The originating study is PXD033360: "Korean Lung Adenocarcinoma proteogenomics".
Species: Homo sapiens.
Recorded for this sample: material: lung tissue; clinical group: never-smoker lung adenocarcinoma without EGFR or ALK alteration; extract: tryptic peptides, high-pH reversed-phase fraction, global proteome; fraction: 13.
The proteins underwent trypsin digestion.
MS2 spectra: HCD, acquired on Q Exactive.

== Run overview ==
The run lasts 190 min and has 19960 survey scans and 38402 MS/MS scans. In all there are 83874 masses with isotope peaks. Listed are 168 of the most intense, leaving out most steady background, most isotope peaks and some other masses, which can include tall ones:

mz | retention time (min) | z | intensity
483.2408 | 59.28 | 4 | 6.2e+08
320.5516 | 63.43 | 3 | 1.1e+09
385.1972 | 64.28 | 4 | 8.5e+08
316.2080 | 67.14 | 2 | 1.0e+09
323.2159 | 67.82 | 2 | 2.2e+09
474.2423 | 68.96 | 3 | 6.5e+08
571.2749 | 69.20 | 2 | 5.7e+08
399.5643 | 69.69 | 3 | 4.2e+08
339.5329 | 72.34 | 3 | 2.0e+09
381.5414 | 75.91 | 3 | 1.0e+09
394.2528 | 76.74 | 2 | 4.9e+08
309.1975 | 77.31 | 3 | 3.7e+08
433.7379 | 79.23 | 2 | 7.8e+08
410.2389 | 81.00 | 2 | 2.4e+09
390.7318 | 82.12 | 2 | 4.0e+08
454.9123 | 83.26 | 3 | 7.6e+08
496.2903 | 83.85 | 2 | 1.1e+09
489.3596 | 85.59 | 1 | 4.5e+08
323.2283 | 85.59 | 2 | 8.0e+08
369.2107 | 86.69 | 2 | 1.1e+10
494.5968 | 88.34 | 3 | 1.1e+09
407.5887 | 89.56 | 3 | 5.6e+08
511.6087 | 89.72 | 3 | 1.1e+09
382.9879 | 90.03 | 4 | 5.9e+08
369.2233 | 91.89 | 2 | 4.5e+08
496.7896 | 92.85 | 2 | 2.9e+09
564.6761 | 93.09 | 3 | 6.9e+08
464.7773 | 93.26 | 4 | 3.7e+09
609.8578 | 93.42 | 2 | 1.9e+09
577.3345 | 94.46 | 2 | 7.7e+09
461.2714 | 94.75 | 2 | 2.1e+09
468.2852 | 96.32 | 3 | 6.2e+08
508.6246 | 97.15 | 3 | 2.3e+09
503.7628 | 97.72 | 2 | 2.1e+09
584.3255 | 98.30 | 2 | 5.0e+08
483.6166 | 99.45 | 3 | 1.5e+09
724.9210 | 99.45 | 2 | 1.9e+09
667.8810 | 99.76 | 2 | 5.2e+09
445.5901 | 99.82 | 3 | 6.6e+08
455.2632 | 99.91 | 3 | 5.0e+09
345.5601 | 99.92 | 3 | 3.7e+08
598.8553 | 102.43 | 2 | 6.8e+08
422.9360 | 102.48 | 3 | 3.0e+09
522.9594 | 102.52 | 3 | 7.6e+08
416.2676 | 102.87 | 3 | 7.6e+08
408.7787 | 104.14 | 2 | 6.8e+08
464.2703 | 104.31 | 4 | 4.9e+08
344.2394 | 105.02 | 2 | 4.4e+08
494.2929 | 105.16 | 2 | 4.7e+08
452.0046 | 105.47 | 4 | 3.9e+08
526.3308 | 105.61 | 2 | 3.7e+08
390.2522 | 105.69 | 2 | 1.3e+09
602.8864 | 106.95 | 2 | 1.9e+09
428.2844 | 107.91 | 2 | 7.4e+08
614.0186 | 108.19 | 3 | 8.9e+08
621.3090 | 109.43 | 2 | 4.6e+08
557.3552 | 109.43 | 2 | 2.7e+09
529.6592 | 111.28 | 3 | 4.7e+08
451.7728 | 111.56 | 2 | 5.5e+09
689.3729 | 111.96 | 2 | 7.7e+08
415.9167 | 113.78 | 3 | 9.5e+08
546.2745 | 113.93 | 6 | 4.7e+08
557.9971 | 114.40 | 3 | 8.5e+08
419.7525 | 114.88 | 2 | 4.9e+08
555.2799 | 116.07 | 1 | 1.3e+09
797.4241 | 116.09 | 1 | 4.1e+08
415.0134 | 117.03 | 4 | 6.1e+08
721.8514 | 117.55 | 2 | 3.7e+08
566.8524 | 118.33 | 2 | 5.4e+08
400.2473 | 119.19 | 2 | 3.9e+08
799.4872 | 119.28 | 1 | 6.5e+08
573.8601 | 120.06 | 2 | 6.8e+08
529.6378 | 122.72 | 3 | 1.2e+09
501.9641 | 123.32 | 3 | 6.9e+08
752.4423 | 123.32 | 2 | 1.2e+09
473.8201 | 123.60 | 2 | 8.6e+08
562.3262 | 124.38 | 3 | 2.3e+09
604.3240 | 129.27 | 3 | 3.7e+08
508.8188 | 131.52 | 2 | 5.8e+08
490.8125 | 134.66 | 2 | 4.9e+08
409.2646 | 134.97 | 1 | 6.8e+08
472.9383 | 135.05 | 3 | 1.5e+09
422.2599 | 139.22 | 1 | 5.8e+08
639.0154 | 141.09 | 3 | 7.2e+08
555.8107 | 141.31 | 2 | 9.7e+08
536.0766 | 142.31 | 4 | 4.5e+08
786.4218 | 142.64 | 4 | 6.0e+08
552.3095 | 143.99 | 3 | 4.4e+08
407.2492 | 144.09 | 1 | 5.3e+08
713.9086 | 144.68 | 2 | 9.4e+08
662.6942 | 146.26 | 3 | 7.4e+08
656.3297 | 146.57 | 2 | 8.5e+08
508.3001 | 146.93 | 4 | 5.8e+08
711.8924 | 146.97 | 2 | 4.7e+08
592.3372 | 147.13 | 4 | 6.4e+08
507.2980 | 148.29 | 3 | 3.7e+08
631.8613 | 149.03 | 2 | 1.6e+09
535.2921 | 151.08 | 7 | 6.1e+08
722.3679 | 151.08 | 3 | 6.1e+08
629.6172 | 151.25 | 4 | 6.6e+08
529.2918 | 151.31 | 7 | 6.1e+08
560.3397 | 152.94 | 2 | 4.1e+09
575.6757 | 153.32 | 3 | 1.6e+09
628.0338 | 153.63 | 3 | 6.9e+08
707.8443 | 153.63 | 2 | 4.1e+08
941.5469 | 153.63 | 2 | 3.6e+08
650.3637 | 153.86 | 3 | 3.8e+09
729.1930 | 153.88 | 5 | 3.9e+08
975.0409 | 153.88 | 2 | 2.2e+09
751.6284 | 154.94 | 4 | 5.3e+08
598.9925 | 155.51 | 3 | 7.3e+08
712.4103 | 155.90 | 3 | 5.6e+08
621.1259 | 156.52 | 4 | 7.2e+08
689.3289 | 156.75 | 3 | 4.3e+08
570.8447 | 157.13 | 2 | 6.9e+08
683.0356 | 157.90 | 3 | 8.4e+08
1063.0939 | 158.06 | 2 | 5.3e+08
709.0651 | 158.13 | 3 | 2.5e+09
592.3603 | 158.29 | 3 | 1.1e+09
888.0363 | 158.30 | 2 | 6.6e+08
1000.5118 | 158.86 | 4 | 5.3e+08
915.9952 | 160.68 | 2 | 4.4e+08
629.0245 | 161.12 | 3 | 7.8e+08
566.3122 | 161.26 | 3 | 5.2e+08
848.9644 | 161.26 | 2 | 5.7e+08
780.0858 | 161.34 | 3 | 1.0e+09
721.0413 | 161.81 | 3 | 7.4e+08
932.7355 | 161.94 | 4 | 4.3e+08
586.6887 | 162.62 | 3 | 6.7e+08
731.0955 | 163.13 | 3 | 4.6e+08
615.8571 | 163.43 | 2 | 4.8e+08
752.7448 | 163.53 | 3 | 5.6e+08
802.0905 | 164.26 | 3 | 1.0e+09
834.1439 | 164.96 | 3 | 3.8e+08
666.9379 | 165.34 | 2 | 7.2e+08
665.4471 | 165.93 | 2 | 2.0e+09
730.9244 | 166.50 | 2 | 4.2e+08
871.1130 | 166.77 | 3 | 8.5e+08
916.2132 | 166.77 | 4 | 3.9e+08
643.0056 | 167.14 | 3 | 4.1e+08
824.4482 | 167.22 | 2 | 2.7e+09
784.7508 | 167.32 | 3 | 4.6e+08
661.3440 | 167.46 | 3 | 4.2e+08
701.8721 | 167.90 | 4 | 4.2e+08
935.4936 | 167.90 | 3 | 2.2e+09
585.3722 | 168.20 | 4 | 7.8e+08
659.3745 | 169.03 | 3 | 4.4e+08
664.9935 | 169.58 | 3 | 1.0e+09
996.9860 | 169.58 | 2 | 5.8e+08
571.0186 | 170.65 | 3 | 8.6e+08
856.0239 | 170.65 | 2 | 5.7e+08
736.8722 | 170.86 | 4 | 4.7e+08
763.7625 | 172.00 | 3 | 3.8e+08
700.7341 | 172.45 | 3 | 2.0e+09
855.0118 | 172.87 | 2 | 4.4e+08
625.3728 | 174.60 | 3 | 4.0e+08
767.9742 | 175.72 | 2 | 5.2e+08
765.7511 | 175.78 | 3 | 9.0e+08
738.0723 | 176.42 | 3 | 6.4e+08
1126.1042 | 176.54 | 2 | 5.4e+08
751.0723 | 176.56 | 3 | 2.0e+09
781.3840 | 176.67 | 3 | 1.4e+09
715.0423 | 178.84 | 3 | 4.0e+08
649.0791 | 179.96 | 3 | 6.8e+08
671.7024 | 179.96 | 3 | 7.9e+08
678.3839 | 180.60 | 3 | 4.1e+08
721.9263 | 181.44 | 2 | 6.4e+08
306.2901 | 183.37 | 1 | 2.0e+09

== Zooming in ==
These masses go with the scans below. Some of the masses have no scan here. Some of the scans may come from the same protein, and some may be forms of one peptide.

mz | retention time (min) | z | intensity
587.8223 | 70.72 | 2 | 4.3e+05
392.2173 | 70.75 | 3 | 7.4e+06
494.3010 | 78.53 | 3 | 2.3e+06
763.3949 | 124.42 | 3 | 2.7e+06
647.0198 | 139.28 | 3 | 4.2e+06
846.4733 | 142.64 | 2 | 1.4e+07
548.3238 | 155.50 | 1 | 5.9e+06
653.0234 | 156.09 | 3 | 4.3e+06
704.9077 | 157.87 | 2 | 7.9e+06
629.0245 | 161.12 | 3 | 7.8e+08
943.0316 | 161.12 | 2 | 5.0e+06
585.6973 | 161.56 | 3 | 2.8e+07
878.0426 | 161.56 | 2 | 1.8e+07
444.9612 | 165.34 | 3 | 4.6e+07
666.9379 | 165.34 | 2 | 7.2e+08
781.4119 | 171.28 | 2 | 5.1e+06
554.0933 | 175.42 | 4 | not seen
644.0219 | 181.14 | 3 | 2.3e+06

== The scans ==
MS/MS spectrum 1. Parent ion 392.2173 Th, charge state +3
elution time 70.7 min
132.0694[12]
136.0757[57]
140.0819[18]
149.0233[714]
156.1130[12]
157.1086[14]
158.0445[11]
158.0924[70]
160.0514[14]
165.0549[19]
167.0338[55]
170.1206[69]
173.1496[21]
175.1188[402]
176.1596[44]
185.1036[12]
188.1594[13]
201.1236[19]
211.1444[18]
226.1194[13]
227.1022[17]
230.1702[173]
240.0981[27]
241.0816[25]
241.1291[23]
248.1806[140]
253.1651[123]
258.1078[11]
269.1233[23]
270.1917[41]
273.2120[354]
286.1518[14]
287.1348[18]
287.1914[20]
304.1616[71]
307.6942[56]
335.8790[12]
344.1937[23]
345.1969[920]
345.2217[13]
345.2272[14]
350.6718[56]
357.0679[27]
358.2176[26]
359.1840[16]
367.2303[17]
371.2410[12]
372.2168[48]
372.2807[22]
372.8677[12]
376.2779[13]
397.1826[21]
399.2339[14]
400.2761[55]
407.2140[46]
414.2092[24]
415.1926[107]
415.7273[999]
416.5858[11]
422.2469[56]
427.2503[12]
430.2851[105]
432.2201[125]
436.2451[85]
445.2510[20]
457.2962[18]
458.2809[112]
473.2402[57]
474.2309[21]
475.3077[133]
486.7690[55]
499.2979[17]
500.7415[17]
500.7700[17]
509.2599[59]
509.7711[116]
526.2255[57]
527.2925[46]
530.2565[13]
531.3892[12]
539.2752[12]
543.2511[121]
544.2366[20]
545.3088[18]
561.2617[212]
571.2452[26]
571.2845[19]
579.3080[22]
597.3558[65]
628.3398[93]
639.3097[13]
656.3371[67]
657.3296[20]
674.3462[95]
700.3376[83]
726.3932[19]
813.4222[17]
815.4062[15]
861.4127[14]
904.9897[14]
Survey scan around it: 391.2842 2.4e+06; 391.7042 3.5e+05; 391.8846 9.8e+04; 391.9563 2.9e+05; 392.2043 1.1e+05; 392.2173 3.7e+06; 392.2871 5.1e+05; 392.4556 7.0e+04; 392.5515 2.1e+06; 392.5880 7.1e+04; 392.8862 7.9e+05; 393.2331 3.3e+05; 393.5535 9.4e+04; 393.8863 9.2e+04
Assigned peaks:
157.11  y1-18
158.09  y1-17
175.12  y1
230.17  intact tag
240.10  int EQ-18
258.11  int EQ
270.19  int LR
286.15  y2-18
287.13  y2-17
304.16  y2
307.69  b3^2
345.20  b1
350.67  y5-17^2
359.18  y5^2
372.22  b4^2
399.23  int LRE
407.21  y6-17^2
414.21  y3-18
415.19  y3-17
415.73  y6^2
430.29  a2
432.22  y3
436.25  b5^2
458.28  b2
500.77  b6^2
527.29  int LREQ
543.25  y4-18
544.24  y4-17
561.26  y4
597.36  b3-17
700.34  y5-17
726.39  b4-17
813.42  y6-17
First choice: (tmt)-DLREQER (confidence 99%)

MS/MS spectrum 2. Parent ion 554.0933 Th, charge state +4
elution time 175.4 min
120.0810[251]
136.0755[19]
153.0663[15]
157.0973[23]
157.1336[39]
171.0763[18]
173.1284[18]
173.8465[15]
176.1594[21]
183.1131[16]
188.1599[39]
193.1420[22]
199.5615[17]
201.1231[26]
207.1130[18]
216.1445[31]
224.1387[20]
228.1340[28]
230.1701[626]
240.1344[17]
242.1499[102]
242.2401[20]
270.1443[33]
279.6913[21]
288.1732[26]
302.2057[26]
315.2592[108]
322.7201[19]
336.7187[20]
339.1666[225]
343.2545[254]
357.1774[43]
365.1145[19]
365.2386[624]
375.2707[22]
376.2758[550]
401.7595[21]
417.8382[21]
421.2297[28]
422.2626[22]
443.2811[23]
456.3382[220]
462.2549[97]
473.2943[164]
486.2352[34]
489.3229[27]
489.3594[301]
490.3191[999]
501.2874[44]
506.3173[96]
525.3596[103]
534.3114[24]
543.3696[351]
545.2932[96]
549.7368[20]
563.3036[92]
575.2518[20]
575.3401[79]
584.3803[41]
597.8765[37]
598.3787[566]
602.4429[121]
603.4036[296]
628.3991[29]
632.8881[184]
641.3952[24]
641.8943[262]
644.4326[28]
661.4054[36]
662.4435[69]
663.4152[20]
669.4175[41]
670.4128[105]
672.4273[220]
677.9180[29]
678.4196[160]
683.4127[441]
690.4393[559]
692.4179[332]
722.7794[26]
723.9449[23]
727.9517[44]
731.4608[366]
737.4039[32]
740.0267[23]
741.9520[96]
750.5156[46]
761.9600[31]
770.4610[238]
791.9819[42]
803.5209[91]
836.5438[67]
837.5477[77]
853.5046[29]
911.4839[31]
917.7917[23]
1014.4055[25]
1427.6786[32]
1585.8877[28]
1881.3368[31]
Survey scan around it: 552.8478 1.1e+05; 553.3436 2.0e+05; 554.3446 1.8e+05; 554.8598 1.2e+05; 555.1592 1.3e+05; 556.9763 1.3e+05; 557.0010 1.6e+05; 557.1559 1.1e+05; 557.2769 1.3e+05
Assigned peaks: no ion series assigned
First choice: no confident match

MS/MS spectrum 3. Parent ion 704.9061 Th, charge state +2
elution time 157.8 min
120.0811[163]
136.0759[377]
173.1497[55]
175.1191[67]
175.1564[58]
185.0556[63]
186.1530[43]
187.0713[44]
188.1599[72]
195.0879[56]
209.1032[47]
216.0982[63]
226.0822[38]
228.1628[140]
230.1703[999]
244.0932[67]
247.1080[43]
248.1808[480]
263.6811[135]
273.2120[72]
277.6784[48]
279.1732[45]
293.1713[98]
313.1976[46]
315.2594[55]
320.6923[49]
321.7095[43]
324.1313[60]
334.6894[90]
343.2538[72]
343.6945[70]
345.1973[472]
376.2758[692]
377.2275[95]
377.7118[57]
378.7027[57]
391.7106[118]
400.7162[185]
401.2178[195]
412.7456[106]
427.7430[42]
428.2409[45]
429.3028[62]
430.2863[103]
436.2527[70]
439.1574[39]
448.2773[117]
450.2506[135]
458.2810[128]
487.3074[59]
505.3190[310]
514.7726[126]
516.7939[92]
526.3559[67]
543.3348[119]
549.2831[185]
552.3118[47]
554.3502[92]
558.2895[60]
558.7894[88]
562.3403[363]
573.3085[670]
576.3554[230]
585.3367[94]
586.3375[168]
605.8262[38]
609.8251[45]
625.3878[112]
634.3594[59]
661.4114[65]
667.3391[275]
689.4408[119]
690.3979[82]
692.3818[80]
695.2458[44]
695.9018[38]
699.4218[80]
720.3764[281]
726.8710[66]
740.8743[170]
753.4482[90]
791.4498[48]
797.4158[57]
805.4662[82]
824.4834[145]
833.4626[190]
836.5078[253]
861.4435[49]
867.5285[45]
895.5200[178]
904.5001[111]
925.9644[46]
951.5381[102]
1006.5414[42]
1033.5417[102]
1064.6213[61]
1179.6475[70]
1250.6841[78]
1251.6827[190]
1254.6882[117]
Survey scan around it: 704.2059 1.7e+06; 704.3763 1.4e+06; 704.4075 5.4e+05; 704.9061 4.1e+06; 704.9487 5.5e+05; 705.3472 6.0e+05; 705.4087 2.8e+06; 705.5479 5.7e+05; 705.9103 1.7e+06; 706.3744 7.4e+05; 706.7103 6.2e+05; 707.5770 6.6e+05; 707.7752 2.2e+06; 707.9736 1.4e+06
Assigned peaks:
120.08  imm F
230.17  intact tag
345.20  b1
376.28  y1
430.29  a2
458.28  b2
487.31  y2-18
505.32  y2
573.31  b3
576.36  y3
689.44  y4
692.38  a4
695.90  precursor-18^2
720.38  b4
805.47  a5
833.46  b5
836.51  y5
904.50  b6
951.54  y6
1033.54  b7
1064.62  y7
First choice: (tmt)-DIDFLAEK(tmt) (confidence 99%)

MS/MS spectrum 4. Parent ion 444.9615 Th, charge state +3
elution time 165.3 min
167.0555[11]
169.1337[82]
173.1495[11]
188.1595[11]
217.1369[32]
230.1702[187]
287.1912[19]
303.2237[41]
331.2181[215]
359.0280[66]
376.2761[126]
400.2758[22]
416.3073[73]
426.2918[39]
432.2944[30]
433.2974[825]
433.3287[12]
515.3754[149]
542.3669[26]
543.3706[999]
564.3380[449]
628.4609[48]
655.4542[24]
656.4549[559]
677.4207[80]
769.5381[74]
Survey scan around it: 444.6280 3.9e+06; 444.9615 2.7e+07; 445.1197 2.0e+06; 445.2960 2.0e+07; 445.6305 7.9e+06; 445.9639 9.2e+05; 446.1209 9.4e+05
Assigned peaks:
230.17  intact tag
303.22  a1
331.22  b1
376.28  y1
416.31  a2
426.29  b2-18
433.30  y2
515.38  a3
543.37  b3
564.34  y3
628.46  a4
656.45  b4
677.42  y4
769.54  b5
First choice: (tmt)-TLVLLMGK(tmt) (confidence 99%)

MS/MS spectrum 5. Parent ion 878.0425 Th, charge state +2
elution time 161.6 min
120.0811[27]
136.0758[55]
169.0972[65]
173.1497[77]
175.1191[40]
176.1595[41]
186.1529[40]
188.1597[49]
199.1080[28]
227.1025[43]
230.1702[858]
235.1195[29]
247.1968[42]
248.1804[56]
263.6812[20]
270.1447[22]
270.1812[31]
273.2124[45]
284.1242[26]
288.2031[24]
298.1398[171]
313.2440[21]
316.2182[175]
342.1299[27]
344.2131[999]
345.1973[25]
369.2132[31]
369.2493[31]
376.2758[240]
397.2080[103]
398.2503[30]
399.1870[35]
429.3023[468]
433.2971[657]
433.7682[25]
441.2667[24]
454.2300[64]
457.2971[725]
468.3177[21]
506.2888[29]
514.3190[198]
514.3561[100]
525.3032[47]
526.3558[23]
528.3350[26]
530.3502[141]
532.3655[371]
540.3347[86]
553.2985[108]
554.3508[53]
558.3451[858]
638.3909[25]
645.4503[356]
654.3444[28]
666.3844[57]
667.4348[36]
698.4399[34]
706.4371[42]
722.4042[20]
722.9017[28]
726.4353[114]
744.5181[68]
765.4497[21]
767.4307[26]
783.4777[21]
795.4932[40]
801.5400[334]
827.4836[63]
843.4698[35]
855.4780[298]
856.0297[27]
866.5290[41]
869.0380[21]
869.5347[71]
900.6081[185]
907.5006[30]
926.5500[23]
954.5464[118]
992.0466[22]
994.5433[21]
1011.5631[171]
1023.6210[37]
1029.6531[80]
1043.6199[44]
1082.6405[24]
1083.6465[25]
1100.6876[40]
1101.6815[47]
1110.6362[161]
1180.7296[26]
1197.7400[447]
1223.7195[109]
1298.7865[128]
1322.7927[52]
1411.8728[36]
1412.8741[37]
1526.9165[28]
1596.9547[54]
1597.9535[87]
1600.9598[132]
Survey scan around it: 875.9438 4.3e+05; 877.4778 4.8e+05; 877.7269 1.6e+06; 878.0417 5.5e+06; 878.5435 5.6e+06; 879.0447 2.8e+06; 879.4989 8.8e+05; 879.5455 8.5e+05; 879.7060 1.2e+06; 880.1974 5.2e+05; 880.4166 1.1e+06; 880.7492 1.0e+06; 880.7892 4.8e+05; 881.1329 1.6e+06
Assigned peaks:
169.10  int PA
199.11  int TP
230.17  intact tag
270.14  int TPA
270.18  int GVL
298.14  int PAE
316.22  a1
344.21  b1
369.25  int VGVL
376.28  y1
397.21  int PAEV
399.19  int TPAE
429.30  a2
433.30  y2
454.23  int PAEVG
457.30  b2
514.36  y3-18
530.35  a3
532.37  y3
540.33  b3-18
553.30  int PAEVGV
558.35  b3
645.45  y4
698.44  a5
706.44  y12^2
726.44  b5
744.52  y5
801.54  y6
827.48  a6
855.48  b6
869.04  precursor-18^2
869.53  precursor-17^2
900.61  y7
926.55  a7
954.55  b7
994.54  b8-17
1011.56  b8
1029.65  y8
1082.64  a9
1083.65  a9+i
1100.69  y9
1101.68  y9+i
1110.64  b9
1197.74  y10
1223.72  b10
1298.79  y11
1322.79  b11
1411.87  y12
1412.87  y12+i
First choice: (tmt)-NITPAEVGVLVGK(tmt) (confidence 99%)

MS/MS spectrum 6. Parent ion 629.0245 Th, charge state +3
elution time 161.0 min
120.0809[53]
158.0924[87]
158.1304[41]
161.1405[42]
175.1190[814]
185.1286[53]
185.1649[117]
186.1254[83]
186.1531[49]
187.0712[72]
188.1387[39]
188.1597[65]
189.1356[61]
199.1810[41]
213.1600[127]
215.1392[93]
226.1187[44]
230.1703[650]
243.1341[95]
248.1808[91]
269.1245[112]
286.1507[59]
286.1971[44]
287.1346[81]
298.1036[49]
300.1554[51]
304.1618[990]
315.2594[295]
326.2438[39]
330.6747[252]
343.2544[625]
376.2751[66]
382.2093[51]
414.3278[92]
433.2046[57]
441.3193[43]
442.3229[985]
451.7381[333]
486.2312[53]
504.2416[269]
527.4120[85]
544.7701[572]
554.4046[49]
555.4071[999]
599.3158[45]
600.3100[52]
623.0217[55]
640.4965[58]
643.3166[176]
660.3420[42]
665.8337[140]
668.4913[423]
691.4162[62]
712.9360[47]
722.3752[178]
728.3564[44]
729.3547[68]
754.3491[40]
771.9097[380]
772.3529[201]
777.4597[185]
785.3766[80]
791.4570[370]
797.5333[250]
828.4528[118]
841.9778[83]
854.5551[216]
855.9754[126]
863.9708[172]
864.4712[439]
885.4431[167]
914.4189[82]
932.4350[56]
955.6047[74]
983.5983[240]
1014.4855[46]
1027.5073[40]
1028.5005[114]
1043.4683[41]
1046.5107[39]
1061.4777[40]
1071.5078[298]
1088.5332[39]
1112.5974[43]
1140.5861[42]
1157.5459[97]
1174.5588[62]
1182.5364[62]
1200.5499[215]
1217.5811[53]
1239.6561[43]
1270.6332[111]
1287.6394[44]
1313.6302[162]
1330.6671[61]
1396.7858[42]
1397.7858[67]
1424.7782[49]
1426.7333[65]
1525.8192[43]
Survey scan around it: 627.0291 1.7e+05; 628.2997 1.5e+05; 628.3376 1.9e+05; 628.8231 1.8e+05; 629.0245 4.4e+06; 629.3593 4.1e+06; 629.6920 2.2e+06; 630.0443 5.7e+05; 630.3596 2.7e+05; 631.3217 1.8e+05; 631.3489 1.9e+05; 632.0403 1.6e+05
Assigned peaks:
158.09  y1-17
175.12  y1
185.16  int VI-28
187.07  int EG
213.16  int VI
215.14  int LE-28
230.17  intact tag
243.13  int LE
286.15  y2-18
287.13  y2-17
300.16  int LEG
304.16  y2
315.26  a1
326.24  int VIL
330.67  y5^2
343.25  b1
414.33  a2
433.20  y3
442.32  b2
451.74  y7^2
486.23  y4-18
504.24  y4
527.41  a3
544.77  y9^2
555.41  b3
623.02  precursor-18^3
640.50  a4
643.32  y5-17
660.34  y5
665.83  y11^2
668.49  b4
691.42  b10^2
722.38  y12^2
771.91  y13^2
772.35  y6-17
791.46  b12^2
797.53  b5
854.56  b6
855.98  b13^2
885.44  y7-17
955.60  a7
983.60  b7
1014.49  y8-17
1071.51  y9-17
1088.53  y9
1200.55  y10-17
1217.58  y10
1313.63  y11-17
1330.67  y11
First choice: (tmt)-LVILEGELERAEER (confidence 99%)

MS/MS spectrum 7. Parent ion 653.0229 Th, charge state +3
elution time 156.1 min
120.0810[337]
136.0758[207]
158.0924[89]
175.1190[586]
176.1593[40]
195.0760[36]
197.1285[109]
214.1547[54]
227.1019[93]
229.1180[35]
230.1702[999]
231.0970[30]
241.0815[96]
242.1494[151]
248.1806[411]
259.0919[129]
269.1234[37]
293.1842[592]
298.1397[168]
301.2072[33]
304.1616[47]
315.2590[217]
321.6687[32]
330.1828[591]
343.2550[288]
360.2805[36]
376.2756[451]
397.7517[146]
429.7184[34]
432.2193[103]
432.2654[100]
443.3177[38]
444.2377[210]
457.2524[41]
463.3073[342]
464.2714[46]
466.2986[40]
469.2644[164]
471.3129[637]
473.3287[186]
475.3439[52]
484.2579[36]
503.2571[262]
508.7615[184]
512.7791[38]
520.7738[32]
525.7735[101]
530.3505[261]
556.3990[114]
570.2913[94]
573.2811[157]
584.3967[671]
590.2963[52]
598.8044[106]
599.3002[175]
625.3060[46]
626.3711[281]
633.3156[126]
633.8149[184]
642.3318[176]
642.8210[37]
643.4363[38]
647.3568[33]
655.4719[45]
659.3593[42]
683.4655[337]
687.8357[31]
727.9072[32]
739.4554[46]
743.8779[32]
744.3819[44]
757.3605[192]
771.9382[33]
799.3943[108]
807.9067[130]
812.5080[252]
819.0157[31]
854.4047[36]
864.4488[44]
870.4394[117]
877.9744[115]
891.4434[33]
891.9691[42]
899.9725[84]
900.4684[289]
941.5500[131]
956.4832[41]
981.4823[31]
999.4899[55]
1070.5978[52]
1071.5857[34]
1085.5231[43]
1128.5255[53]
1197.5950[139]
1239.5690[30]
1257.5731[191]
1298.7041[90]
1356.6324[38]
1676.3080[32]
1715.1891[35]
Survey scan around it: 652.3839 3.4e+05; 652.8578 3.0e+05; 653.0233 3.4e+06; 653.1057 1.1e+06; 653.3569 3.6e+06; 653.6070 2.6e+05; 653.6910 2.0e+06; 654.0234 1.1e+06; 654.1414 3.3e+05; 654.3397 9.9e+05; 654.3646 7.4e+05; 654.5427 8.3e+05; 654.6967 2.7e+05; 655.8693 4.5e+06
Assigned peaks:
158.09  y1-17
175.12  y1
214.15  int QL-28
229.12  int VE
230.17  intact tag
231.10  int EE-28
241.08  int EE-18
242.15  int QL
259.09  int EE
304.16  y2
315.26  a1
321.67  y5-17^2
330.18  y5^2
343.26  b1
432.22  y3
443.32  a2
444.24  y7^2
471.31  b2
503.26  y4
508.76  y8^2
556.40  a3
573.28  y9^2
584.40  b3
642.33  y5-17
655.47  a4
659.36  y5
683.47  b4
727.91  b10^2
743.88  y12^2
744.38  y12^2+i
757.36  y6-17
799.39  y13-17^2
807.91  y13^2
812.51  b5
870.44  y7-17
891.97  b13^2
941.55  b6
999.49  y8-17
1070.60  b7
1128.53  y9-17
1257.57  y10-17
1298.70  b9
1356.63  y11-17
First choice: (tmt)-IQLVEEELDRAQER (confidence 99%)

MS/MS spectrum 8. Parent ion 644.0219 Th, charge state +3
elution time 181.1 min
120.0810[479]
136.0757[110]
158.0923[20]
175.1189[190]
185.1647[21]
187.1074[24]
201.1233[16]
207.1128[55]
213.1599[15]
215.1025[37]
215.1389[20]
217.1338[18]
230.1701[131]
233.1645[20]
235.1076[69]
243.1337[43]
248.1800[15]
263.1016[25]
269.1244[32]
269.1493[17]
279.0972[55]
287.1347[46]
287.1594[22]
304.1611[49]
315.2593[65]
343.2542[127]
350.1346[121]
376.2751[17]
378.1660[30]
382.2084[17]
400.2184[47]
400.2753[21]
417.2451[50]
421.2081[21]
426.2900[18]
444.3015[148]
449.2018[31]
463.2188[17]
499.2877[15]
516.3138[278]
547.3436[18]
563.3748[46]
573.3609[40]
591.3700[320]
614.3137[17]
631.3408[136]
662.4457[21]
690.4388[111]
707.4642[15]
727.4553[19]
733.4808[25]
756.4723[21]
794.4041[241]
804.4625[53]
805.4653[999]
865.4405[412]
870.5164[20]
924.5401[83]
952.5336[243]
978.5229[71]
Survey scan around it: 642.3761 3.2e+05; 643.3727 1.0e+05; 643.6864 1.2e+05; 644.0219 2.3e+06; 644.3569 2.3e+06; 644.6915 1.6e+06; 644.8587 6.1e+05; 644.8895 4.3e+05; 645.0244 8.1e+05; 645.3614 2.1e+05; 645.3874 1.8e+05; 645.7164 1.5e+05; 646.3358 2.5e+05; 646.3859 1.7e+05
Assigned peaks:
120.08  imm F
136.08  imm Y
158.09  y1-17
175.12  y1
185.16  int VL-28
187.11  int VD-28
207.11  int AY-28
213.16  int VL
215.10  int VD
215.14  int LE-28
230.17  intact tag
235.11  int AY
243.13  int LE
263.10  int DF
279.10  int YD
287.13  y2-17
304.16  y2
315.26  a1
343.25  b1
350.13  int AYD
378.17  int YDV
400.22  y3-17
417.25  y3
426.29  b2-18
444.30  b2
449.20  int AYDV
463.22  int TFVD
499.29  y4-17
516.31  y4
563.37  a3
573.36  b3-18
591.37  b3
614.31  y5-17
631.34  y5
662.45  a4
690.44  b4
794.40  y6
805.47  b5
865.44  y7
924.54  a6
952.53  b6
978.52  y8
First choice: (tmt)-ITFVDFIAYDVLER (confidence 99%)

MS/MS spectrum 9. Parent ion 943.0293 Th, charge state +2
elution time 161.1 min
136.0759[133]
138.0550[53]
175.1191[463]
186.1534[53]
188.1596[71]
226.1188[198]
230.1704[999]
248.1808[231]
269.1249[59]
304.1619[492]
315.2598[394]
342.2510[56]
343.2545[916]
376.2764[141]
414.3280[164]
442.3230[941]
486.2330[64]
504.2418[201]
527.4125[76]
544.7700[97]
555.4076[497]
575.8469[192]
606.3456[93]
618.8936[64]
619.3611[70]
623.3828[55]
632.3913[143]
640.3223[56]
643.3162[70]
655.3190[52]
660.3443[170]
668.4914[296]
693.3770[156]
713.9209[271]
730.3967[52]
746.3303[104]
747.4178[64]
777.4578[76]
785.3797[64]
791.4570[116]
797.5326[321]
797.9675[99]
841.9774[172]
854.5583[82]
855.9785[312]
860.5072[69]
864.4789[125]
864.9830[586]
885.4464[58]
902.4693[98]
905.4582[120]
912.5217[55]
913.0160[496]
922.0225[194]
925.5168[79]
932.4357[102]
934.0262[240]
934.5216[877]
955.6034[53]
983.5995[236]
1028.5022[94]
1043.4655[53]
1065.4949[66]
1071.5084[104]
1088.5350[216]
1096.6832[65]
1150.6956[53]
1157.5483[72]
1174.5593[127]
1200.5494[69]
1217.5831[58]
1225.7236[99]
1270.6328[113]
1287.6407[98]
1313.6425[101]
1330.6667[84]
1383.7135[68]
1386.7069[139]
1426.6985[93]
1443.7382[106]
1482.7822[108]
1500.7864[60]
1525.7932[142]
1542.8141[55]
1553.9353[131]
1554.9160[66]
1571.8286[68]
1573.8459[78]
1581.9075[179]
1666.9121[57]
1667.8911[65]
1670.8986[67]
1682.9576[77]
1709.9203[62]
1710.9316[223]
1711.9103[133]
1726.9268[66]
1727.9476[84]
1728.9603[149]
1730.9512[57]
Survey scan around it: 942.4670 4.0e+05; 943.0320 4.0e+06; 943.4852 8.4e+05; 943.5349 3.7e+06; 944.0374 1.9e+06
Same neutral mass as scan 6, in a different charge state and at about the same time. The peaks in common include that scan's y1, y2, y4, y5, y9, y9^2, y10 and y11.
Assigned peaks:
175.12  y1
230.17  intact tag
304.16  y2
315.26  a1
343.25  b1
414.33  a2
442.32  b2
486.23  y4-18
504.24  y4
527.41  a3
544.77  y9^2
555.41  b3
643.32  y5-17
660.34  y5
668.49  b4
791.46  b12^2
797.53  b5
854.56  b6
855.98  b13^2
885.45  y7-17
902.47  y7
934.03  precursor-18^2
934.52  precursor-17^2
955.60  a7
983.60  b7
1071.51  y9-17
1088.54  y9
1096.68  b8
1200.55  y10-17
1217.58  y10
1225.72  b9
1313.64  y11-17
1330.67  y11
1443.74  y12
1525.79  y13-17
1542.81  y13
1581.91  b12
First choice: (tmt)-LVILEGELERAEER (confidence 99%)

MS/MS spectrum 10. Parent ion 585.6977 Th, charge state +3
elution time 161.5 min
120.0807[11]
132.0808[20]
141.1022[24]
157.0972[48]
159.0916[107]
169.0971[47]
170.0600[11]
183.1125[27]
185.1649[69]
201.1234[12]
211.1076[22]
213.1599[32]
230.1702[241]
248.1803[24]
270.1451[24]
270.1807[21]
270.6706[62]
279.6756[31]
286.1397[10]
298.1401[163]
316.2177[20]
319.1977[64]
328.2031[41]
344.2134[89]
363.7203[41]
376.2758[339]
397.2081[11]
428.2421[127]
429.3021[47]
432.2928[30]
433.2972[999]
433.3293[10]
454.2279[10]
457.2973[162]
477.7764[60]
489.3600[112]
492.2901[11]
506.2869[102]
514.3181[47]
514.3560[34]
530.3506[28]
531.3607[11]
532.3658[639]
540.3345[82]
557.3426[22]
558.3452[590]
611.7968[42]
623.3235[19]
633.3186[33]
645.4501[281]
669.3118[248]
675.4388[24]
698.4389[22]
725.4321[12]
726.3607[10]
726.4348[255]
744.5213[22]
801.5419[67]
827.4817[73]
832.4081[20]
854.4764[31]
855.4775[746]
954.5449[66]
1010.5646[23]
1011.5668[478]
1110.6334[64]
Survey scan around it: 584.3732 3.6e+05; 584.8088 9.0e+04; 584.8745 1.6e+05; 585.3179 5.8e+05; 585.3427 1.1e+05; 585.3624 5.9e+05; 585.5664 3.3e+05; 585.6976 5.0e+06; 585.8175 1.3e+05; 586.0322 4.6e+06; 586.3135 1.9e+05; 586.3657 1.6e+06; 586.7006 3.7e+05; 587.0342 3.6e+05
The same neutral mass as scan 5, in a different charge state and at about the same time. Recurring here: that scan's b8, b9, y1, y2, y3, y4, y5 and y6.
Assigned peaks:
141.10  int PA-28
157.10  int VG
169.10  int PA
185.16  int VL-28
213.16  int VL
230.17  intact tag
270.15  int TPA
270.18  int GVL
286.14  int EVG
298.14  int PAE
316.22  a1
344.21  b1
376.28  y1
397.21  int PAEV
429.30  a2
433.30  y2
454.23  int PAEVG
457.30  b2
514.36  y3-18
530.35  a3
532.37  y3
540.33  b3-18
558.35  b3
645.45  y4
698.44  a5
726.43  b5
744.52  y5
801.54  y6
827.48  a6
855.48  b6
954.54  b7
1011.57  b8
1110.63  b9
First choice: (tmt)-NITPAEVGVLVGK(tmt) (confidence 99%)

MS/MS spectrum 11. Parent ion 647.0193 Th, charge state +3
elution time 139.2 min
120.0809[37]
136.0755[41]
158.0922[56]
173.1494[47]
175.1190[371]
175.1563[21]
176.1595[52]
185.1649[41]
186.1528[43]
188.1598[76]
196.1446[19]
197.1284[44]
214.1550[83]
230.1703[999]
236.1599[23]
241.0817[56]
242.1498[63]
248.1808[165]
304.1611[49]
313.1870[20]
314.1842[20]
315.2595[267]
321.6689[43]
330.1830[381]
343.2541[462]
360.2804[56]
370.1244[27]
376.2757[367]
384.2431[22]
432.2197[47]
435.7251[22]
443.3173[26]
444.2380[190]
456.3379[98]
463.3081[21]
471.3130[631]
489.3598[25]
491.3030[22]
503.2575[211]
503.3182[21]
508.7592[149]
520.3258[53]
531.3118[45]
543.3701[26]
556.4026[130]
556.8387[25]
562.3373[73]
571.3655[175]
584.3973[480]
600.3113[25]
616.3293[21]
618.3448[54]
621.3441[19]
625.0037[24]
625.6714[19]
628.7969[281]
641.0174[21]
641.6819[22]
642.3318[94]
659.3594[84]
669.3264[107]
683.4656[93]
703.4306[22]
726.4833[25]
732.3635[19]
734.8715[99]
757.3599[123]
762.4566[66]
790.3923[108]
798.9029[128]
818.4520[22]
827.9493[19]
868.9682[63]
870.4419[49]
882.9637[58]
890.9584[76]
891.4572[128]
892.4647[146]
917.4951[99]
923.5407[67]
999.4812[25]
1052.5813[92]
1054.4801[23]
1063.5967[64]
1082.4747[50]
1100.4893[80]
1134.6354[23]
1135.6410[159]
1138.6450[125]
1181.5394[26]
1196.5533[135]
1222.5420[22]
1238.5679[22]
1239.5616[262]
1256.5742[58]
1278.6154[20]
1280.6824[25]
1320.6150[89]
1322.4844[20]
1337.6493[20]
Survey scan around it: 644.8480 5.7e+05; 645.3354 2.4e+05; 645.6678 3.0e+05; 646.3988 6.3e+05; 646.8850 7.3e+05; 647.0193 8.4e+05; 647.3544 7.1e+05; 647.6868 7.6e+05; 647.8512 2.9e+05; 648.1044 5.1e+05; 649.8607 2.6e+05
Assigned peaks:
158.09  y1-17
175.12  y1
214.16  int QL-28
230.17  intact tag
241.08  int E(-h2o)E
242.15  int QL
304.16  y2
315.26  a1
321.67  y5-17^2
330.18  y5^2
343.25  b1
370.12  int E(-h2o)EE
432.22  y3
435.73  y7-17^2
443.32  a2
444.24  y7^2
471.31  b2
503.26  y4
508.76  y8^2
556.40  a3
584.40  b3
628.80  y10^2
641.02  precursor-18^3
642.33  y5-17
659.36  y5
669.33  y11-18^2
683.47  b4
734.87  y12^2
757.36  y6-17
790.39  y13-17^2
798.90  y13^2
818.45  b12^2
870.44  y7-17
882.96  b13^2
923.54  b6
999.48  y8-17
1052.58  b7
1238.57  y10-18
1239.56  y10-17
1280.68  b9
1337.65  y11-18
First choice: (tmt)-IQLVE(-h2o)EELDRAQER (confidence 45%); alternatively (tmt)-IQLVEE(-h2o)ELDRAQER (confidence 45%)
The site of the modification is ambiguous.

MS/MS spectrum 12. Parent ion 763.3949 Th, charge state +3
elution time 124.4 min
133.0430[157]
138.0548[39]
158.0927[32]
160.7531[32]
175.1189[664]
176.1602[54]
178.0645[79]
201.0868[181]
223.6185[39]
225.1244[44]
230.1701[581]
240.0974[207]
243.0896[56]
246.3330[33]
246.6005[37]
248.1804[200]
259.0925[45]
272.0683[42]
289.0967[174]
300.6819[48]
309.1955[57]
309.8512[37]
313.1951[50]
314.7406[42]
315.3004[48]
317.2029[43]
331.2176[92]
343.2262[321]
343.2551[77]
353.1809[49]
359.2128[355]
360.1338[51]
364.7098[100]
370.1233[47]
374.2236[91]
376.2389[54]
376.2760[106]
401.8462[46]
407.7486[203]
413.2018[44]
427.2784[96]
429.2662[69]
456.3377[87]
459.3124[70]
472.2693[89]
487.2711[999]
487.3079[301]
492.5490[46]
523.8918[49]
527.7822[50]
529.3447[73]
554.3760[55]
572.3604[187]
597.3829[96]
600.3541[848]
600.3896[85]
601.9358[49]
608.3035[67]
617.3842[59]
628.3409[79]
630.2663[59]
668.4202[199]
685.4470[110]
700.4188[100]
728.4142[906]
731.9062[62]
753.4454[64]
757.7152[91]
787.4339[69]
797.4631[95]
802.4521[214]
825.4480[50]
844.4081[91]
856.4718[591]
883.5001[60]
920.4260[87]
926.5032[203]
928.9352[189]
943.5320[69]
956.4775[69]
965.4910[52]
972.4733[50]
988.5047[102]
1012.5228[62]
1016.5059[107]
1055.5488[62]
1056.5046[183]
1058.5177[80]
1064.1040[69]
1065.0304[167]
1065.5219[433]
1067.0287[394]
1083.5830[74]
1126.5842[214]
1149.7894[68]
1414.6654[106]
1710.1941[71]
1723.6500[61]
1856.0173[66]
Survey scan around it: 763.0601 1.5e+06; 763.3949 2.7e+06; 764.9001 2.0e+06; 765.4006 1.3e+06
Assigned peaks:
133.04  imm C(cam)
158.09  y1-17
175.12  y1
201.09  int AE
230.17  intact tag
259.09  int EE
289.10  int QC(cam)
331.22  y2
343.23  y6^2
359.21  b1
360.13  int C(cam)QA
407.75  y7^2
427.28  y3-17
472.27  y8^2
487.27  b2
527.78  y9-18^2
572.36  a3
597.38  y5-17
600.35  b3
668.42  y6-17
685.45  y6
700.42  a4
728.41  b4
797.46  y7-17
844.41  y14^2
856.47  b5
926.50  y8-17
943.53  y8
956.48  y16-17^2
988.50  a6
1016.51  b6
1055.55  y9-17
1126.58  y10-17
1414.67  y12-17
First choice: (tmt)-EQLQQC(cam)QAEEEAGLLRR picked at isotope +1 (confidence 99%)

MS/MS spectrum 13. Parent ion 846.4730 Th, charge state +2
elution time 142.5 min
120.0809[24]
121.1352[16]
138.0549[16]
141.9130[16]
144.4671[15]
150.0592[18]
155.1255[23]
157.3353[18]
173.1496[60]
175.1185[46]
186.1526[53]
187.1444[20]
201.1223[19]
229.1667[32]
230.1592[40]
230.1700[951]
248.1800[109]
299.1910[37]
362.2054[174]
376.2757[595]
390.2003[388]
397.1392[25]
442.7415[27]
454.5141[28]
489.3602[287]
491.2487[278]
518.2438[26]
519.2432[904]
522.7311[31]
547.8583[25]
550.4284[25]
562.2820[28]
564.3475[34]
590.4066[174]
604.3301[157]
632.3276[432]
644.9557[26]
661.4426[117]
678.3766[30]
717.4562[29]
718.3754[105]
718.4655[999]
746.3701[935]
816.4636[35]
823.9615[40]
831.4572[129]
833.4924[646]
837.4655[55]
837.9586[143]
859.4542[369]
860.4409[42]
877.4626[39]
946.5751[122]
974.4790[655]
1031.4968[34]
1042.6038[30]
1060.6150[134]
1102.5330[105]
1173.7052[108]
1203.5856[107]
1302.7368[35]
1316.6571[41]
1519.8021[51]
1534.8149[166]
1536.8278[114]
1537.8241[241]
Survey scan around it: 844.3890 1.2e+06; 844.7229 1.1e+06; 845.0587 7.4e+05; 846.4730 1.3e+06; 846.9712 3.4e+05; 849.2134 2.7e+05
Assigned peaks: no ion series assigned
First choice: unidentified

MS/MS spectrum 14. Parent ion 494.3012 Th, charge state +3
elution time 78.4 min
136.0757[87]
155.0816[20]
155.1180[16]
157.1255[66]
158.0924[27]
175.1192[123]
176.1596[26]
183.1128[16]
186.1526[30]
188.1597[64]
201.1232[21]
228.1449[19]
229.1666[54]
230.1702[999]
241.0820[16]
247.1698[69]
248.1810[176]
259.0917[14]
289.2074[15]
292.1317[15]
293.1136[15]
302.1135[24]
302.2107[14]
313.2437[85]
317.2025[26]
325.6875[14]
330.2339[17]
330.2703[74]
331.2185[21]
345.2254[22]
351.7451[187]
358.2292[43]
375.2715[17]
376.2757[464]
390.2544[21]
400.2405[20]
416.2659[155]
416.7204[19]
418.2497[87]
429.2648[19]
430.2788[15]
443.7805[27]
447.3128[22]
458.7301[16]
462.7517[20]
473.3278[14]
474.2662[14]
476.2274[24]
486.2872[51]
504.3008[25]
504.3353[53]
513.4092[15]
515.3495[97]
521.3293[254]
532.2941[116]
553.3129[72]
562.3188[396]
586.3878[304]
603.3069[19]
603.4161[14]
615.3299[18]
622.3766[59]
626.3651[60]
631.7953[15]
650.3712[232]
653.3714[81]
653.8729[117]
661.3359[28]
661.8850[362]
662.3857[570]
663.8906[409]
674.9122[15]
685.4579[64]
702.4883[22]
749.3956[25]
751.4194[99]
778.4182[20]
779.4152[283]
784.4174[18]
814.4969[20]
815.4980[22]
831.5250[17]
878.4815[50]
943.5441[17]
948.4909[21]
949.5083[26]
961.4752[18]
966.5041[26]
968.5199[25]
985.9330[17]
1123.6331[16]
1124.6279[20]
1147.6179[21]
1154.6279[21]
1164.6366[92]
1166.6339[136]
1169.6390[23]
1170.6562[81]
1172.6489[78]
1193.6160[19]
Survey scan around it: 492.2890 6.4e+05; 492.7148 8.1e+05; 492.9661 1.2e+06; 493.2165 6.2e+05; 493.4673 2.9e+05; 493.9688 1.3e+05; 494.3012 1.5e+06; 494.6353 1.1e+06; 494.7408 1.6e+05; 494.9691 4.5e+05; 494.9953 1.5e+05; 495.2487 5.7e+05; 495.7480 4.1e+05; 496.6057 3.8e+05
Assigned peaks:
136.08  imm Y
230.17  intact tag
302.21  y3^2
325.69  b3^2
330.27  a1
351.75  y4^2
376.28  y1
416.27  y5^2
504.30  b2-17
515.35  y2-17
521.33  b2
553.31  b7^2
562.32  y7^2
586.39  y3-17
603.42  y3
622.38  a3
650.37  b3
685.46  y4-17
702.49  y4
751.42  a4
779.42  b4
814.50  y5-17
831.53  y5
878.48  b5
943.54  y6-17
1123.63  y7
1124.63  y7+i
First choice: K(tmt)YEEVARK(tmt) (confidence 70%); alternatively (tmt)-KYEEVARK(tmt) (confidence 20%)
The site of the modification is ambiguous.

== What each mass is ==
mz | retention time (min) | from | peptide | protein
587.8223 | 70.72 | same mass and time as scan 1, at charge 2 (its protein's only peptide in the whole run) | (tmt)-DLREQER | TJP3 (rests on one peptide)
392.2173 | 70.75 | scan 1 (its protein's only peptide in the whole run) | (tmt)-DLREQER | TJP3 (rests on one peptide)
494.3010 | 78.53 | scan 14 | K(tmt)YEEVARK(tmt) (site uncertain) | TPM4 (or a close relative)
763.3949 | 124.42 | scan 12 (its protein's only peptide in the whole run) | (tmt)-EQLQQC(cam)QAEEEAGLLRR picked at isotope +1 | TAOK2 (rests on one peptide)
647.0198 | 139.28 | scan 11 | (tmt)-IQLVE(-h2o)EELDRAQER (site uncertain) | TPM4 (or a close relative)
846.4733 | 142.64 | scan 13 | not assigned | -
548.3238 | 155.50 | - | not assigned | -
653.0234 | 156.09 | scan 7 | (tmt)-IQLVEEELDRAQER | TPM4 (or a close relative)
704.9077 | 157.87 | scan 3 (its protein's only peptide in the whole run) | (tmt)-DIDFLAEK(tmt) | IMPDH1 (rests on one peptide)
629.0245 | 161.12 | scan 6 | (tmt)-LVILEGELERAEER | TPM4
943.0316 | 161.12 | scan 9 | (tmt)-LVILEGELERAEER | TPM4
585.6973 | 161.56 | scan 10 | (tmt)-NITPAEVGVLVGK(tmt) | PFN1
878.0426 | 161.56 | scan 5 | (tmt)-NITPAEVGVLVGK(tmt) | PFN1
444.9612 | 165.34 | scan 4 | (tmt)-TLVLLMGK(tmt) | PFN1
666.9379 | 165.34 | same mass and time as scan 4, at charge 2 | (tmt)-TLVLLMGK(tmt) | PFN1
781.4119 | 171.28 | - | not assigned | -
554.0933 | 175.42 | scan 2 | not assigned | -
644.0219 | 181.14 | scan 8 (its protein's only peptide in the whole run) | (tmt)-ITFVDFIAYDVLER | GSTM2 (rests on one peptide)

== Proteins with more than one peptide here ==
- Scans 4, 5 and 10: 2 peptides of Profilin-1 (PFN1, P07737). These scans cover residues 42-54 and 109-116 of its 140 residues.
- Scans 6, 7, 9, 11 and 14: 3 peptides of Tropomyosin alpha-4 chain (TPM4, P67936). These scans cover residues 56-69 and 125-146 of its 248 residues. 2 of the peptides could also come from a close relative.